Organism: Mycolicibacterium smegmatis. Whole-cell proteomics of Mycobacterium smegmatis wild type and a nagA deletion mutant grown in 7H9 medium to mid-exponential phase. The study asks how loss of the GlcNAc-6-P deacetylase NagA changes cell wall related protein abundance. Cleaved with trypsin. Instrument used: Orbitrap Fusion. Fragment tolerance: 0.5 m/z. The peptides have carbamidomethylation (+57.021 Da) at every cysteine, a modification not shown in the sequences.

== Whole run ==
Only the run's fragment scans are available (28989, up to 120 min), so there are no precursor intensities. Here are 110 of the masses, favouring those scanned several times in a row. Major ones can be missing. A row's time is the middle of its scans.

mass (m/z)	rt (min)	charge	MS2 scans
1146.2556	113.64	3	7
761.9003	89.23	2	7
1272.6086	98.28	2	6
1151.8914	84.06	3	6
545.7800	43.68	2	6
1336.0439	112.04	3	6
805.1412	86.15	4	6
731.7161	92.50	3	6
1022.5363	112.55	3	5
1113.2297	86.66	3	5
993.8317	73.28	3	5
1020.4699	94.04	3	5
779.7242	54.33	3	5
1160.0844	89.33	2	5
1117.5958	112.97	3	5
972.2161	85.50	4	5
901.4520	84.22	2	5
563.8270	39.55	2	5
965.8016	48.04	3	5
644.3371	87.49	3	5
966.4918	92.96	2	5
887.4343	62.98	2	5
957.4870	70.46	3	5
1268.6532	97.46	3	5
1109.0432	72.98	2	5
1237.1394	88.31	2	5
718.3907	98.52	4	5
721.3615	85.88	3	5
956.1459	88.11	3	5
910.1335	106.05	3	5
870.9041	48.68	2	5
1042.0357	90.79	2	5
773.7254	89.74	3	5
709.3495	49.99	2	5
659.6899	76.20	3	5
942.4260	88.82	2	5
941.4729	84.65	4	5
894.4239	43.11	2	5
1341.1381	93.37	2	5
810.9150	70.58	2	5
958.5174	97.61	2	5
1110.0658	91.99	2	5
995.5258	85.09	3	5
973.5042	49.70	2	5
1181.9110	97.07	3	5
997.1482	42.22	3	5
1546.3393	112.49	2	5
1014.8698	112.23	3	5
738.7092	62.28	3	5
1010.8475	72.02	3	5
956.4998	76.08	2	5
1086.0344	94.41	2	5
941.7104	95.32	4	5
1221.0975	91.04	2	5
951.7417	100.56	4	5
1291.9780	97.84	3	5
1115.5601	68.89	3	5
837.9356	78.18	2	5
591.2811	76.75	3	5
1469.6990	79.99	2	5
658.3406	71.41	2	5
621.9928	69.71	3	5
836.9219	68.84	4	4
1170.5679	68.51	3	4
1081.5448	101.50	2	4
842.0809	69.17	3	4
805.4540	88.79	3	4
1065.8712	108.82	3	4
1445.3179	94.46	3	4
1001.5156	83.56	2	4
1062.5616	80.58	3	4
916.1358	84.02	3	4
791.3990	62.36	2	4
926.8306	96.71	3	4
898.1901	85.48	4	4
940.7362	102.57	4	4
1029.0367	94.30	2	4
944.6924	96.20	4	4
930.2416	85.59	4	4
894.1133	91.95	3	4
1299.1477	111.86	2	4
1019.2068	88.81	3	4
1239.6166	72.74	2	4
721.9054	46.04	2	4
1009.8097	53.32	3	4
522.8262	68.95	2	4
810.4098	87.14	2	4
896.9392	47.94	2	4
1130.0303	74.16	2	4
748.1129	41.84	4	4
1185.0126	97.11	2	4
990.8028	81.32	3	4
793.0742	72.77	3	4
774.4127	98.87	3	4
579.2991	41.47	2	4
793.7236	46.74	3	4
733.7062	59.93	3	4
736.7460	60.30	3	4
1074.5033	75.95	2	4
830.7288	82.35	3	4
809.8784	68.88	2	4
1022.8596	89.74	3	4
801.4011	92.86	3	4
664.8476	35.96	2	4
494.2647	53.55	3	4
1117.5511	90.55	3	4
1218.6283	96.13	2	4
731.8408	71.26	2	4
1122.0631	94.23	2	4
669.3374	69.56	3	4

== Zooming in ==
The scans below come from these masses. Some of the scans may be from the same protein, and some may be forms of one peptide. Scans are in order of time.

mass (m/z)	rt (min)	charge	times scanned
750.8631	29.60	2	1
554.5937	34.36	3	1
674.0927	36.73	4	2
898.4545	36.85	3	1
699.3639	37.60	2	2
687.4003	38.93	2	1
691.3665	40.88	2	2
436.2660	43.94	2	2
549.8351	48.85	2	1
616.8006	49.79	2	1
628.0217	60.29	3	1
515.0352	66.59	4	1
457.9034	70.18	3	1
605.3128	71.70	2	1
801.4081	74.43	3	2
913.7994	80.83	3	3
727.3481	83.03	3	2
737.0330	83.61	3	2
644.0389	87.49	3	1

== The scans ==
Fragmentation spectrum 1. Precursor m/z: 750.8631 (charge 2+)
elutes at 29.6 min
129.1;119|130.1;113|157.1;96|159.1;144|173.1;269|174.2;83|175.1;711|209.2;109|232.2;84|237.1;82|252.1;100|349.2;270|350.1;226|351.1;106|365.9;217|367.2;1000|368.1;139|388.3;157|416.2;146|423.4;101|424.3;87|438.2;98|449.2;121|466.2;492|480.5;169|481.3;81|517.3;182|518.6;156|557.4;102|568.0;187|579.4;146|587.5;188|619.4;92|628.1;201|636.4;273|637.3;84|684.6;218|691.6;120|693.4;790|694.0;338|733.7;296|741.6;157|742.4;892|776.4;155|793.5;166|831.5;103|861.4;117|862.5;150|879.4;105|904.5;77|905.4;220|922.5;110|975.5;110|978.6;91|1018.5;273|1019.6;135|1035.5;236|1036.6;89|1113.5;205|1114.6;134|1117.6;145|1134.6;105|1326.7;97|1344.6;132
Assignments:
175.1 → y1
388.3 → y3
517.3 → y4
793.5 → y6
922.5 → y7
1035.5 → y8
1134.6 → y9
568.0 → y9²⁺
636.4 → y10²⁺
693.4 → y11²⁺
367.2 → b3
466.2 → b4
579.4 → b5
1113.5 → b9
557.4 → b9²⁺
1326.7 → b11
157.1 → y1-H2O
776.4 → y6-NH3
904.5 → y7-H2O
905.4 → y7-NH3
1018.5 → y8-NH3
1117.6 → y9-NH3
349.2 → b3-H2O
449.2 → b4-NH3
438.2 → a4
368.1 → b3 M+1
1019.6 → y8-NH3 M+1
1036.6 → y8 M+1
1114.6 → b9 M+1
Proposed peptides:
1. DNHVIEFEEGRR: 99%

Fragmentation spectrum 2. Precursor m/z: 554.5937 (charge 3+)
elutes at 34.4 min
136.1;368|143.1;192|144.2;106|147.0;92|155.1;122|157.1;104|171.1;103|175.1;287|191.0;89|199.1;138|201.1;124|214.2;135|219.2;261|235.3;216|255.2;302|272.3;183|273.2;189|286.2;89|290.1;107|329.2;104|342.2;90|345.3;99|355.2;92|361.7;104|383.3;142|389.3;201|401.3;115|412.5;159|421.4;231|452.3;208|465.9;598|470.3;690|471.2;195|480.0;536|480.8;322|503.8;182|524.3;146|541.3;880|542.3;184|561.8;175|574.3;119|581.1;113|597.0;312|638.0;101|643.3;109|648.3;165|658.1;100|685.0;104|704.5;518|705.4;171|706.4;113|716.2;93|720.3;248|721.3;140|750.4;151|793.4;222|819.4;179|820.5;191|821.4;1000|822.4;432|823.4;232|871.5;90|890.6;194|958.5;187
Assignments:
175.1 → y1
272.3 → y2
470.3 → y4
541.3 → y5
704.5 → y6
421.4 → y7²⁺
750.4 → b6
821.4 → b7
958.5 → b8
480.0 → b8²⁺
597.0 → b10²⁺
157.1 → y1-H2O
255.2 → y2-NH3
355.2 → y3-H2O
452.3 → y4-H2O
524.3 → y5-NH3
199.1 → b2-H2O
136.1 → imm(Y)
542.3 → y5 M+1
705.4 → y6 M+1
822.4 → b7 M+1
Proposed peptides:
1. DTDRDFAHYAPTPR: 99%

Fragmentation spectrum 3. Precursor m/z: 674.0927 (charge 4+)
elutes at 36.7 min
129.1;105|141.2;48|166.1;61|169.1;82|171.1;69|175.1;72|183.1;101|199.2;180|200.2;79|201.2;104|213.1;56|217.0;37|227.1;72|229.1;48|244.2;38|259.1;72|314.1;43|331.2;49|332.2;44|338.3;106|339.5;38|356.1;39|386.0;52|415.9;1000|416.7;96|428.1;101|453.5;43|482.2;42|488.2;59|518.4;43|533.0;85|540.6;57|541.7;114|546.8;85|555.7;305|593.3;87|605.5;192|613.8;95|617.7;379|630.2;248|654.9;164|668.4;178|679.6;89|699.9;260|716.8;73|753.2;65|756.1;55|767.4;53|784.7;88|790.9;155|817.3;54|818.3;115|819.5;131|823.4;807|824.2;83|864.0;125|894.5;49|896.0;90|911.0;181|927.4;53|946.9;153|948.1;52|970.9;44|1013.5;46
Assignments:
175.1 → y1
331.2 → y2
166.1 → y2²⁺
259.1 → y4²⁺
415.9 → y7²⁺
679.6 → y12²⁺
533.0 → y14³⁺
699.9 → y18³⁺
790.9 → y21³⁺
823.4 → y22³⁺
227.1 → b2
482.2 → b5
314.1 → y2-NH3
927.4 → y8-H2O
199.2 → a2
Proposed peptides:
1. LLPASDERSETHVVITDPTDGERR: 99%

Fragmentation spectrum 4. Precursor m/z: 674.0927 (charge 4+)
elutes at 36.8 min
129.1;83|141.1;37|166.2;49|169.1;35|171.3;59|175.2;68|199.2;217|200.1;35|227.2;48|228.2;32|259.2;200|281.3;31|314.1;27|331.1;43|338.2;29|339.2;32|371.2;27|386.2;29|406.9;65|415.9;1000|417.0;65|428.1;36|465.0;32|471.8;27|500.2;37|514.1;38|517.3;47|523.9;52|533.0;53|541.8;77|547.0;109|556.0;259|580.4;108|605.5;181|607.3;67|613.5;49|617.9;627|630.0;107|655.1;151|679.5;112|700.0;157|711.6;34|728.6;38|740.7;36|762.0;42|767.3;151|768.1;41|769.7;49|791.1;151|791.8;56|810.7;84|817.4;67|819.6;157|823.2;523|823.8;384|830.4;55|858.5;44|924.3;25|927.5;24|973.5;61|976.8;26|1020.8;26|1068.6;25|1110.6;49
The same precursor as scan 3 and at about the same time. Recurring here: that scan's y1, y2, y4²⁺, y7²⁺, y12²⁺, y18³⁺, y21³⁺ and y22³⁺.
Assignments:
175.2 → y1
331.1 → y2
517.3 → y4
259.2 → y4²⁺
830.4 → y7
415.9 → y7²⁺
580.4 → y10²⁺
630.0 → y11²⁺
679.5 → y12²⁺
700.0 → y18³⁺
767.3 → y20³⁺
791.1 → y21³⁺
823.2 → y22³⁺
227.2 → b2
500.2 → y4-NH3
927.5 → y8-H2O
199.2 → a2
Proposed peptides:
1. LLPASDERSETHVVITDPTDGERR: 99%

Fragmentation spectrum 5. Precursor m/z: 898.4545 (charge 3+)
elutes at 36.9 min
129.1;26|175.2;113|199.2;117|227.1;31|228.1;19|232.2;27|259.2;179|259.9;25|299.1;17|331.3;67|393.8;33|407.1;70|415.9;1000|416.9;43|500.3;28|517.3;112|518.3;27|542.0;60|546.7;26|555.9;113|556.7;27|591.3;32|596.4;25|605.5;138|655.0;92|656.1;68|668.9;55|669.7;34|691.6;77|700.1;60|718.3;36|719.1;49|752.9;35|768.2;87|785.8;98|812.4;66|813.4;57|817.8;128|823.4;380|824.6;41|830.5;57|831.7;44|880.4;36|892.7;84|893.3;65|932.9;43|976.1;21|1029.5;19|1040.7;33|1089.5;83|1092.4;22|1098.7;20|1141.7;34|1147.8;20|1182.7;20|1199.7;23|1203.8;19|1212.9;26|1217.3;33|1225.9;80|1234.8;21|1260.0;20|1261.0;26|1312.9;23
Same neutral mass as scan 3, at another charge and at about the same time. Recurring here: scan 3's b2, y1, y2, y4²⁺, y7²⁺ and y22³⁺.
Assignments:
175.2 → y1
331.3 → y2
517.3 → y4
259.2 → y4²⁺
830.5 → y7
415.9 → y7²⁺
823.4 → y22³⁺
227.1 → b2
1098.7 → b10
1199.7 → b11
668.9 → b12²⁺
768.2 → b14²⁺
500.3 → y4-NH3
812.4 → y7-H2O
199.2 → a2
892.7 → prec-H2O³⁺
518.3 → y4 M+1
Proposed peptides:
1. LLPASDERSETHVVITDPTDGERR: 90%

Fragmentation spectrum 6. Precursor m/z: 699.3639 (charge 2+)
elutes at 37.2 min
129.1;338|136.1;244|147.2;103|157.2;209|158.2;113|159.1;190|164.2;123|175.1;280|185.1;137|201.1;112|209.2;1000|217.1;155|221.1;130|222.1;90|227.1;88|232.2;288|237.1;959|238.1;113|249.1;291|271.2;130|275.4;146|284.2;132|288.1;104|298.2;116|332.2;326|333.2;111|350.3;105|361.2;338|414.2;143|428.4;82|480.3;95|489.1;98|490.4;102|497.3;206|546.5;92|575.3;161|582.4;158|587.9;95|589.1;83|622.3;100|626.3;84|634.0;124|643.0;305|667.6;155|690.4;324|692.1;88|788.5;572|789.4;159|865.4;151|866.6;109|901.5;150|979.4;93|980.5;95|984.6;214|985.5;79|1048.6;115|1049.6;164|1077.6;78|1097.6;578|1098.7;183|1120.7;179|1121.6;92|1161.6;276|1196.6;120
Assignments:
175.1 → y1
361.2 → y3
788.5 → y8
901.5 → y9
1048.6 → y10
1161.6 → y11
237.1 → b2
350.3 → b3
497.3 → b4
157.2 → y1-H2O
332.2 → b3-H2O
209.2 → a2
582.4 → a5
690.4 → prec-H2O²⁺
789.4 → y8 M+1
Proposed peptides:
1. HVIM[Oxidation]LPSGADSVR: 99%

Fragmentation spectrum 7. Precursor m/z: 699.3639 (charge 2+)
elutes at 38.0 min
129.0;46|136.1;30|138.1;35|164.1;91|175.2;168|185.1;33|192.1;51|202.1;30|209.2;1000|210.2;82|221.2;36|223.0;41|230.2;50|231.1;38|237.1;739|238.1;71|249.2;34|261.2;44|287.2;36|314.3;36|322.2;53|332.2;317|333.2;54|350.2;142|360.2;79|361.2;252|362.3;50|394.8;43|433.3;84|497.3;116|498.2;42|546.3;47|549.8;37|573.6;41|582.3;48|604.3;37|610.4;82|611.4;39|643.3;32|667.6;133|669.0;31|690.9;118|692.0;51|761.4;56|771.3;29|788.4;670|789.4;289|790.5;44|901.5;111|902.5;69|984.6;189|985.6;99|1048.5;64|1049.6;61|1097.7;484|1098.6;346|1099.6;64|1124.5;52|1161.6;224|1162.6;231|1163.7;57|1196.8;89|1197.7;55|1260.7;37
Same precursor as scan 6. The peaks in common include that scan's b3, b4, y1, y3, y8, y9, y10 and y11.
Assignments:
175.2 → y1
361.2 → y3
604.3 → y6
788.4 → y8
394.8 → y8²⁺
901.5 → y9
1048.5 → y10
1161.6 → y11
1260.7 → y12
237.1 → b2
350.2 → b3
497.3 → b4
610.4 → b5
1124.5 → b11
332.2 → b3-H2O
209.2 → a2
322.2 → a3
582.3 → a5
362.3 → y3 M+1
498.2 → b4 M+1
611.4 → b5 M+1
789.4 → y8 M+1
902.5 → y9 M+1
Proposed peptides:
1. HVIM[Oxidation]LPSGADSVR: 99%

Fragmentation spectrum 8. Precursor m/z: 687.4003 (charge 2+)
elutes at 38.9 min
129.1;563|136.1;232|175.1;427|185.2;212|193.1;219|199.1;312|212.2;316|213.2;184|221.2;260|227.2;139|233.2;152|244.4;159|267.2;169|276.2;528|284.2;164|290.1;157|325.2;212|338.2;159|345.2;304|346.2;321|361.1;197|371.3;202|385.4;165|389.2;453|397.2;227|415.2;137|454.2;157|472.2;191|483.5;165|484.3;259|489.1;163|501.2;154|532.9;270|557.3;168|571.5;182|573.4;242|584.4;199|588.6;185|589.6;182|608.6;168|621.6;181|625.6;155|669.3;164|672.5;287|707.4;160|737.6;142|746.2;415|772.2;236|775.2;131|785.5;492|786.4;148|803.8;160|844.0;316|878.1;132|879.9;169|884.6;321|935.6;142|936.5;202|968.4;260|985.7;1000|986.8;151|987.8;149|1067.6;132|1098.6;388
Assignments:
175.1 → y1
573.4 → y7
672.5 → y8
785.5 → y9
884.6 → y10
985.7 → y11
1098.6 → y12
276.2 → b2
389.2 → b3
371.3 → b3-H2O
786.4 → y9 M+1
986.8 → y11 M+1
Proposed peptides:
1. M[Oxidation]KITVLVGGVGGAR: 99%

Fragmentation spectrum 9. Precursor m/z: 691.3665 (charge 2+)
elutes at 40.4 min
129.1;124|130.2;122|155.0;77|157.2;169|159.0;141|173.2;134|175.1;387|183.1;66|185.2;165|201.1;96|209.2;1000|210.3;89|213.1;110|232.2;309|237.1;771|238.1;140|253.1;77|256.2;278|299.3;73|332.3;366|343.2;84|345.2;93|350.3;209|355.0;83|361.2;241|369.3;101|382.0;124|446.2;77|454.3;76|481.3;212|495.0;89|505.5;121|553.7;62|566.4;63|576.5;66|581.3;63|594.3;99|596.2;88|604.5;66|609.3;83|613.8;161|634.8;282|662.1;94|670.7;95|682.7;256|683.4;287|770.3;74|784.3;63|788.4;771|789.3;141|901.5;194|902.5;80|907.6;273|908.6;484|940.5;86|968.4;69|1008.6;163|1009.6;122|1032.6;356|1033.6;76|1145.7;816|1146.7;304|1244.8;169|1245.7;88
Against scan 6, the neutral mass is about 15.99 Da lighter. Shared peaks include that scan's b2, b3, y1, y3, y8 and y9. Moved by the same mass: scan 6's b4 to 481.3, y10 to 1032.6, y11 to 1145.7.
Assignments:
175.1 → y1
361.2 → y3
788.4 → y8
901.5 → y9
1032.6 → y10
1145.7 → y11
1244.8 → y12
237.1 → b2
350.3 → b3
481.3 → b4
594.3 → b5
157.2 → y1-H2O
256.2 → y2-H2O
343.2 → y3-H2O
770.3 → y8-H2O
332.3 → b3-H2O
576.5 → b5-H2O
209.2 → a2
566.4 → a5
682.7 → prec-H2O²⁺
789.3 → y8 M+1
902.5 → y9 M+1
1033.6 → y10 M+1
1146.7 → y11 M+1
1245.7 → y12 M+1
Proposed peptides:
1. HVIMLPSGADSVR: 99%

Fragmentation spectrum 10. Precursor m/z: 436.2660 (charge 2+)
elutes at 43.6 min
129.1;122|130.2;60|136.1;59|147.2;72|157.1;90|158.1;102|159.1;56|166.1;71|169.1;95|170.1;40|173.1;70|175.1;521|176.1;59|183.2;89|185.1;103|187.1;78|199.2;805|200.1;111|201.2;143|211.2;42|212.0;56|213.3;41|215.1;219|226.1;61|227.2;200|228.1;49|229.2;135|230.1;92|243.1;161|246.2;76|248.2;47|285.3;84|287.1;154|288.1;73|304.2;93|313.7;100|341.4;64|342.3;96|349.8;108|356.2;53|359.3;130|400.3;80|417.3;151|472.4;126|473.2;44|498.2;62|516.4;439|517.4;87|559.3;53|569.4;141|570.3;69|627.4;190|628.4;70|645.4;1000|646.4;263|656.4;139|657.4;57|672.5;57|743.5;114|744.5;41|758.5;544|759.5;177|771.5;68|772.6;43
Assignments:
175.1 → y1
304.2 → y2
417.3 → y3
516.4 → y4
645.4 → y5
758.5 → y6
227.2 → b2
356.2 → b3
157.1 → y1-H2O
400.3 → y3-NH3
627.4 → y5-H2O
199.2 → a2
517.4 → y4 M+1
646.4 → y5 M+1
759.5 → y6 M+1
Proposed peptides:
1. ILEVIER: 99%

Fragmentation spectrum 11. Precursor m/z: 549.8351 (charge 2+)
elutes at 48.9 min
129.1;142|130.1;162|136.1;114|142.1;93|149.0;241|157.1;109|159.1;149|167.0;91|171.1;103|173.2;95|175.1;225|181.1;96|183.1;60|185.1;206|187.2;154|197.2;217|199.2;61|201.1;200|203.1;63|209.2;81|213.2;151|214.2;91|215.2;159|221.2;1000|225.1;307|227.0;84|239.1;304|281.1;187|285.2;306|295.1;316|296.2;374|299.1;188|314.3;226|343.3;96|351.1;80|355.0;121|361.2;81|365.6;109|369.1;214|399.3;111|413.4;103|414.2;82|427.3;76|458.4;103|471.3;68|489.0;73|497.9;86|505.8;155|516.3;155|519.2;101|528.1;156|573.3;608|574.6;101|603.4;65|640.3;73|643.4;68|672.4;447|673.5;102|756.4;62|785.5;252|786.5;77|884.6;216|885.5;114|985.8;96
Against scan 8, this peptide measures about 275.13 Da lighter. Shared peaks include that scan's y1, y7, y8, y9 and y10.
Assignments:
175.1 → y1
516.3 → y6
573.3 → y7
672.4 → y8
785.5 → y9
884.6 → y10
215.2 → b2
314.3 → b3
427.3 → b4
640.3 → b7
157.1 → y1-H2O
285.2 → y3-H2O
197.2 → b2-H2O
296.2 → b3-H2O
187.2 → a2
399.3 → a4
673.5 → y8 M+1
786.5 → y9 M+1
885.5 → y10 M+1
Proposed peptides:
1. ITVLVGGVGGAR: 99%

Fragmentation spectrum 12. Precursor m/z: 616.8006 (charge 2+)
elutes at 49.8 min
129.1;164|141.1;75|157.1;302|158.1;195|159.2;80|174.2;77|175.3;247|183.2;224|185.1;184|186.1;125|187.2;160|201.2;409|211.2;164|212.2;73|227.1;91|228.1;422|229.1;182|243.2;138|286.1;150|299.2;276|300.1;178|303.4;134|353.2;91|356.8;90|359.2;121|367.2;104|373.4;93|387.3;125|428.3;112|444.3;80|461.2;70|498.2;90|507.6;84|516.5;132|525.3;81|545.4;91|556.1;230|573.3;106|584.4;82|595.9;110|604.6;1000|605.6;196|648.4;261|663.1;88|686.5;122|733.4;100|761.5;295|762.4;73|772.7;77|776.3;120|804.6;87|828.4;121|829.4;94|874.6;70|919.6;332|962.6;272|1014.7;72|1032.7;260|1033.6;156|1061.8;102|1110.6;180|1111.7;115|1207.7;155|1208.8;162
Assignments:
175.3 → y1
573.3 → y5
733.4 → y6
804.6 → y7
919.6 → y8
1032.7 → y9
201.2 → b2
157.1 → y1-H2O
1014.7 → y9-H2O
183.2 → b2-H2O
286.1 → a3
1033.6 → y9 M+1
Proposed peptides:
1. AEIDACLDAVR: 99%

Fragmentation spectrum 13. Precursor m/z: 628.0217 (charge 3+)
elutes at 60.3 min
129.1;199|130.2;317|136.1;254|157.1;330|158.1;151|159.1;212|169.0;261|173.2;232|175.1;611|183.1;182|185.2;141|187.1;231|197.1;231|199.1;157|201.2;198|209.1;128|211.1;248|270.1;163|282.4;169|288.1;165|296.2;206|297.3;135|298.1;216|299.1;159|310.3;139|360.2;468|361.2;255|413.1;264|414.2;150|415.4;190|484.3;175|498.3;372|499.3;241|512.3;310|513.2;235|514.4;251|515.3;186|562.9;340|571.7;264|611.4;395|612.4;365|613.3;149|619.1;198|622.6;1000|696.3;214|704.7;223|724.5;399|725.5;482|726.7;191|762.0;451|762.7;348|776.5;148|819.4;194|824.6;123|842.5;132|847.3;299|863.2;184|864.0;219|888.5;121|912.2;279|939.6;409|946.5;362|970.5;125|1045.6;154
Assignments:
175.1 → y1
360.2 → y3
270.1 → b2
512.3 → b4
611.4 → b5
724.5 → b6
562.9 → b9²⁺
704.7 → b12²⁺
762.0 → b13²⁺
819.4 → b14²⁺
157.1 → y1-H2O
129.1 → a1
484.3 → a4
Proposed peptides:
1. RILEVIERDGLLDNAR: 99%

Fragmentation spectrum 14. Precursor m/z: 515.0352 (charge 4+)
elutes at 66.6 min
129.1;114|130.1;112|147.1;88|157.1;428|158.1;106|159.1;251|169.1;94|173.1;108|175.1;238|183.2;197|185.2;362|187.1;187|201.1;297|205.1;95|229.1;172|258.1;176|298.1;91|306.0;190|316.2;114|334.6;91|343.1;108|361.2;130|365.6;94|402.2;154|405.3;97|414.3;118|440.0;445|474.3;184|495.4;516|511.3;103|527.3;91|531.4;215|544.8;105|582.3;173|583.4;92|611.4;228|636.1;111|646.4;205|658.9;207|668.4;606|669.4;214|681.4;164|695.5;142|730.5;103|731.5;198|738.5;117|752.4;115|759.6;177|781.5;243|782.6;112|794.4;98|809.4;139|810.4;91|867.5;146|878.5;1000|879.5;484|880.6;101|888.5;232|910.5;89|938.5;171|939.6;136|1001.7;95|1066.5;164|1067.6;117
Assignments:
175.1 → y1
361.2 → y2
474.3 → y3
611.4 → y4
668.4 → y5
781.5 → y6
878.5 → y7
440.0 → y7²⁺
185.2 → b2
527.3 → b4
157.1 → y1-H2O or a2
695.5 → b6 or b13²⁺
159.1 → imm(W)
669.4 → y5 M+1
782.6 → y6 M+1
879.5 → y7 M+1
Proposed peptides:
1. IAWRPAVAGEQPLGHLWR: 99%

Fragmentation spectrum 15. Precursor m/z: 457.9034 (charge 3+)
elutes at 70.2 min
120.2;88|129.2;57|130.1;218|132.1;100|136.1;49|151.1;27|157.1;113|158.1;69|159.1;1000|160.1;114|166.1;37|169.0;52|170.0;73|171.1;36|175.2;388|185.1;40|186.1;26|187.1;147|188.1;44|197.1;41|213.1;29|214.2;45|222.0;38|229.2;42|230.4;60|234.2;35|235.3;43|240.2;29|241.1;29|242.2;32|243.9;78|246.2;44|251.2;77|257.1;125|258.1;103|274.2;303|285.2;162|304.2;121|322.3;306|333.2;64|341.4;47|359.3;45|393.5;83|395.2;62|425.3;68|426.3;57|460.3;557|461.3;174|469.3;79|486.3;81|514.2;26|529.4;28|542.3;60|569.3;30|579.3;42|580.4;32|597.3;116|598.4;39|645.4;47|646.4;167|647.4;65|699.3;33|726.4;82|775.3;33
Assignments:
175.2 → y1
274.2 → y2
460.3 → y3
646.4 → y4
185.1 → b2
322.3 → b3
469.3 → b4
597.3 → b5
726.4 → b6
257.1 → y2-NH3
304.2 → b3-H2O
579.3 → b5-H2O
157.1 → a2 or y1-H2O
120.2 → imm(F)
159.1 → imm(W)
461.3 → y3 M+1
598.4 → b5 M+1
647.4 → y4 M+1
Proposed peptides:
1. AIHFQEWWVR: 99%

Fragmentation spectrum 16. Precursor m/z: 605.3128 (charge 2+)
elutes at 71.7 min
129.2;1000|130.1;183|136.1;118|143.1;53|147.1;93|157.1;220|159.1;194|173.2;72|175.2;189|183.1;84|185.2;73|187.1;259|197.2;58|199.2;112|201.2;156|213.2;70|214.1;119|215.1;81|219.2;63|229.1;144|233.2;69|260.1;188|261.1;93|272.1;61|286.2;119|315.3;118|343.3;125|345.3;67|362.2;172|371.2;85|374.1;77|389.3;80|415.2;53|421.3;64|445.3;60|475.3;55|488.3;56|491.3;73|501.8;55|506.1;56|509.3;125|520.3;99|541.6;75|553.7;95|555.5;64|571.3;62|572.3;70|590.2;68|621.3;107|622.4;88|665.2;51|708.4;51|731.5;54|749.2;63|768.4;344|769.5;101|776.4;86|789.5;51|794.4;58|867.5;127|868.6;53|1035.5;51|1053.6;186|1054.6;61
Assignments:
147.1 → y1
260.1 → y2
389.3 → y3
520.3 → y4
621.3 → y5
768.4 → y6
867.5 → y7
1053.6 → y9
157.1 → b2
214.1 → b3
343.3 → b4
371.2 → y3-H2O
571.3 → b6-H2O
572.3 → b6-NH3
129.2 → a2
769.5 → y6 M+1
868.6 → y7 M+1
1054.6 → y9 M+1
Proposed peptides:
1. GVGEVFTMEIK: 99%

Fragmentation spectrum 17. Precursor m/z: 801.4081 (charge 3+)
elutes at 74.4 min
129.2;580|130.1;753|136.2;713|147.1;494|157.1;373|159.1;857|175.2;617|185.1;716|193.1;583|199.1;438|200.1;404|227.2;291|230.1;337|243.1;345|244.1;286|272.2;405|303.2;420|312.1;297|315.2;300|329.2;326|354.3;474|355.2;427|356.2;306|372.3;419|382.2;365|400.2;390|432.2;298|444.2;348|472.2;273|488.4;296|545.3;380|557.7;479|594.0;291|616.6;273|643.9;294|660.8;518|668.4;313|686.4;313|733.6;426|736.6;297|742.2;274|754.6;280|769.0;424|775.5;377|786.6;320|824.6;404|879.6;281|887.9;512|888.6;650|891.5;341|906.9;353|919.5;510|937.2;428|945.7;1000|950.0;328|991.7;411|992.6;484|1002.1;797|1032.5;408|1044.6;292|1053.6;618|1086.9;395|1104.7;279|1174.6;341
Assignments:
147.1 → y1
303.2 → y3
432.2 → y4
545.3 → y5
1053.6 → y10
660.8 → y12²⁺
887.9 → y16²⁺
945.7 → y17²⁺
1002.1 → y18²⁺
1086.9 → y20²⁺
230.1 → b3
400.2 → b5
129.2 → b2 or y1-H2O
159.1 → imm(W)
Proposed peptides:
1. AGTGLLDGWLVHEGDHAQIEGVK: 99%

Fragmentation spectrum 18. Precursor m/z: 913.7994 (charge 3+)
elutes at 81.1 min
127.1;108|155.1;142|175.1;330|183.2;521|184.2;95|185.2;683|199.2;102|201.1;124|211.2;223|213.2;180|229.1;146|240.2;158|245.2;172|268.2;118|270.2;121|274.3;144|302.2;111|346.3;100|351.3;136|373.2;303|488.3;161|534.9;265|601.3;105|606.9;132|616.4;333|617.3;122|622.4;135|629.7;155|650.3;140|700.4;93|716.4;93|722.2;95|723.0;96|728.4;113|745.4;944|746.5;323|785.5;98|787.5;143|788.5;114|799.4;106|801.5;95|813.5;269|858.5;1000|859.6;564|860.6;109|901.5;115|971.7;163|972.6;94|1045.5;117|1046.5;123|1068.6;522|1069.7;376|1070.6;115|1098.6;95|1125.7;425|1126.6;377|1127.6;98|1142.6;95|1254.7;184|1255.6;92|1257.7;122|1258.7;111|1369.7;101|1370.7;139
Assignments:
175.1 → y1
274.3 → y2
373.2 → y3
488.3 → y4
616.4 → y5
745.4 → y6
858.5 → y7
971.7 → y8
1068.6 → y9
534.9 → y9²⁺
1125.7 → y10
1254.7 → y11
1369.7 → y12
1045.5 → y18²⁺
213.2 → b2
270.2 → b3
813.5 → b8
1142.6 → b11
1257.7 → b12
629.7 → b12²⁺
1370.7 → b13
728.4 → y6-NH3
185.2 → a2
622.4 → a7
617.3 → y5 M+1
746.5 → y6 M+1
859.6 → y7 M+1
972.6 → y8 M+1
1069.7 → y9 M+1
1255.6 → y11 M+1
1258.7 → b12 M+1
Proposed peptides:
1. LVGATAHYVTEDLDEGPIIEQDVVR: 99%

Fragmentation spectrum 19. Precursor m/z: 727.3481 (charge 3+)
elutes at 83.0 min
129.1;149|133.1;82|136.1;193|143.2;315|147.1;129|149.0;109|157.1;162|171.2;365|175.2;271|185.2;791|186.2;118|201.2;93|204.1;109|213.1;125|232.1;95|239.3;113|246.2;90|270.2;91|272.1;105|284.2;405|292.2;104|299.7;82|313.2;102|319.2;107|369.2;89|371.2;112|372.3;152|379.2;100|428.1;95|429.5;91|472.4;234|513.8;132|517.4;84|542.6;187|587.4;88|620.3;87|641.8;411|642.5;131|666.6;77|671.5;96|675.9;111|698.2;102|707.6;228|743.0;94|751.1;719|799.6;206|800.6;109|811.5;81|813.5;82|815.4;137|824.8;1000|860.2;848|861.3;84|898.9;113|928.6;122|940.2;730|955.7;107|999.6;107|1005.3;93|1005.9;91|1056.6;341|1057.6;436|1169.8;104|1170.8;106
Assignments:
175.2 → y1
201.2 → y3²⁺
472.4 → y4
587.4 → y5
372.3 → y6²⁺
641.8 → y11²⁺
707.6 → y12²⁺
751.1 → y13²⁺
824.8 → y14²⁺
860.2 → y15²⁺
940.2 → y16²⁺
1005.9 → y17²⁺
171.2 → b2
157.1 → y1-H2O
270.2 → y2-H2O
284.2 → b3-H2O
143.2 → a2
Proposed peptides:
1. GLMCAFSMPTPEDRDALIR: 99%

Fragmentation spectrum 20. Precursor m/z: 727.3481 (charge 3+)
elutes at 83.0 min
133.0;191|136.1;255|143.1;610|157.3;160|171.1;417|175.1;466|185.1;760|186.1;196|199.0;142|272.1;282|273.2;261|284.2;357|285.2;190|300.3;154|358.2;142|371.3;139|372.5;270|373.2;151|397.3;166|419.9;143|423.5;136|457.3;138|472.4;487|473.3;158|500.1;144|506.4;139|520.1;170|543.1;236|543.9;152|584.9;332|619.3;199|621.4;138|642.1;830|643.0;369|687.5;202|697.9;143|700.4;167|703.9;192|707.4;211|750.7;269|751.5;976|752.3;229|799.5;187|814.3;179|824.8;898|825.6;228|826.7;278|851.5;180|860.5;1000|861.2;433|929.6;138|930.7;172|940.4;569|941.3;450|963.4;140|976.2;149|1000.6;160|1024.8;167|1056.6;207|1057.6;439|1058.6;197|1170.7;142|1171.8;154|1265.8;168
The same precursor as scan 19 and at about the same time. Recurring here: scan 19's b2, y1, y4, y11²⁺, y12²⁺, y14²⁺ and y16²⁺.
Assignments:
175.1 → y1
472.4 → y4
543.1 → y9²⁺
642.1 → y11²⁺
707.4 → y12²⁺
824.8 → y14²⁺
940.4 → y16²⁺
171.1 → b2
284.2 → b3-H2O
143.1 → a2
473.3 → y4 M+1
Proposed peptides:
1. GLMCAFSMPTPEDRDALIR: 99%

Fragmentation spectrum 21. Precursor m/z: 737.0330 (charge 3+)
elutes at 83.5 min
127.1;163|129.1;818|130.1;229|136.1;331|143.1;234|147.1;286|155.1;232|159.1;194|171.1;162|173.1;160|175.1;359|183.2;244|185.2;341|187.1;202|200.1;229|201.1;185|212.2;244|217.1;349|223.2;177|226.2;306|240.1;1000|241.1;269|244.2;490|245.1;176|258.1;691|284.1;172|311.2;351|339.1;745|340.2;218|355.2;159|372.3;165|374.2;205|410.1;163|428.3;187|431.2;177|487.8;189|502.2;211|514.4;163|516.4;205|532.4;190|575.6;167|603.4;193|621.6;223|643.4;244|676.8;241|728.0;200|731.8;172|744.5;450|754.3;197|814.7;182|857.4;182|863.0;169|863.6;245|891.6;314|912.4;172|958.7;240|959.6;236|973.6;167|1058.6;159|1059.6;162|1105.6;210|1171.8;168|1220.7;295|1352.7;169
Assignments:
147.1 → y1
244.2 → y2
372.3 → y3
514.4 → y5
643.4 → y6
744.5 → y7
857.4 → y8
958.7 → y9
1105.6 → y10
1220.7 → y11
814.7 → y14²⁺
863.0 → y15²⁺
891.6 → y16²⁺
258.1 → b2
428.3 → b4
1352.7 → b12
129.1 → y1-H2O
226.2 → y2-H2O
355.2 → y3-NH3
240.1 → b2-H2O
339.1 → b3-H2O
676.8 → b12²⁺ or y12²⁺
Proposed peptides:
1. EQVAGPFEMDFTLTEAAKPK: 99%

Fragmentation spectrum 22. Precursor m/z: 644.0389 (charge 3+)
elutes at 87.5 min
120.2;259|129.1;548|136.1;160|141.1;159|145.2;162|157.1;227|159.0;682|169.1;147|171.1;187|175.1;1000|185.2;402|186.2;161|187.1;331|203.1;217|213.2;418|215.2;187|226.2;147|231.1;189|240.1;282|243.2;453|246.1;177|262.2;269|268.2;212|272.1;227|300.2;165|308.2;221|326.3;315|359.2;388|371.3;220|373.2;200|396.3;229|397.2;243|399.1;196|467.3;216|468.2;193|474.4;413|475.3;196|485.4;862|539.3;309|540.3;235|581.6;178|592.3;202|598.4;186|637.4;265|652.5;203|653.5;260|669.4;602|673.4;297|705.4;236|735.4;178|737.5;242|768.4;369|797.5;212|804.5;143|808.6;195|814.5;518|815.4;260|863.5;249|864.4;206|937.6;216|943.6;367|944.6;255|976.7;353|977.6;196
Assignments:
175.1 → y1
246.1 → y2
485.4 → y5
243.2 → y5²⁺
669.4 → y7
768.4 → y8
735.4 → b8
863.5 → b9
976.7 → b10
157.1 → y1-H2O
371.3 → y4-NH3
467.3 → y5-H2O
652.5 → y7-NH3
300.2 → y3-NH3 or y6²⁺
598.4 → y6 or y11²⁺
159.0 → imm(W)
977.6 → b10 M+1
Proposed peptides:
1. AASVLHGVQLWVALPAAAR: 98%

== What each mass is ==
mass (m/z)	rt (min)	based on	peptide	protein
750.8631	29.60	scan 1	DNHVIEFEEGRR	Transcriptional regulator, TetR family protein (A0QQS3)
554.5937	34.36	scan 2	DTDRDFAHYAPTPR	Pirin domain protein (A0QNH9)
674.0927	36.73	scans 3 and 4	LLPASDERSETHVVITDPTDGERR	fbiA
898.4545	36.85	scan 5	LLPASDERSETHVVITDPTDGERR	fbiA
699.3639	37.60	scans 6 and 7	HVIM[Oxidation]LPSGADSVR	lat
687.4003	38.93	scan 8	M[Oxidation]KITVLVGGVGGAR	fbiA
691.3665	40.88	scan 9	HVIMLPSGADSVR	lat
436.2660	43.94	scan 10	ILEVIER	lat
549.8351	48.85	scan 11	ITVLVGGVGGAR	fbiA
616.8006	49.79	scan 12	AEIDACLDAVR	lat
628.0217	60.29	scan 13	RILEVIERDGLLDNAR	lat
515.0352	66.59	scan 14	IAWRPAVAGEQPLGHLWR	Transcriptional regulator, TetR family protein (A0QQS3)
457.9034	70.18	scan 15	AIHFQEWWVR	fbiA
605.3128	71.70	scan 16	GVGEVFTMEIK	Transcriptional regulator, TetR family protein (A0QQS3)
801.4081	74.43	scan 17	AGTGLLDGWLVHEGDHAQIEGVK	fbiA
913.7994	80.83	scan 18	LVGATAHYVTEDLDEGPIIEQDVVR	purU
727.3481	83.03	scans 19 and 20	GLMCAFSMPTPEDRDALIR	lat
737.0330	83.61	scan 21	EQVAGPFEMDFTLTEAAKPK	purU
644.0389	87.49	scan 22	AASVLHGVQLWVALPAAAR	Pirin domain protein (A0QNH9)

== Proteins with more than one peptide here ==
- Scans 1, 14 and 16: 3 peptides of Transcriptional regulator, TetR family protein (MSMEG_0859, A0QQS3). These scans cover residues 240-250 and 256-285 of its 337 residues.
- Scans 2 and 22: 2 peptides of Pirin domain protein (MSMEG_0049, A0QNH9). These scans cover residues 125-157 of its 321 residues.
- Scans 3, 4, 5, 8, 11, 15 and 17: 5 peptides of Phosphoenolpyruvate transferase (fbiA, A0QTG2). These scans cover residues 1-14, 138-171 and 276-298 of its 327 residues.
- Scans 6, 7, 9, 10, 12, 13, 19 and 20: 5 peptides of L-lysine-epsilon aminotransferase (lat, I7FH82). These scans cover residues 349-364, 392-410, 416-428 and 438-448 of its 454 residues.
- Scans 18 and 21: 2 peptides of Formyltetrahydrofolate deformylase (purU, I7FIK2). These scans cover residues 130-149 and 275-299 of its 343 residues.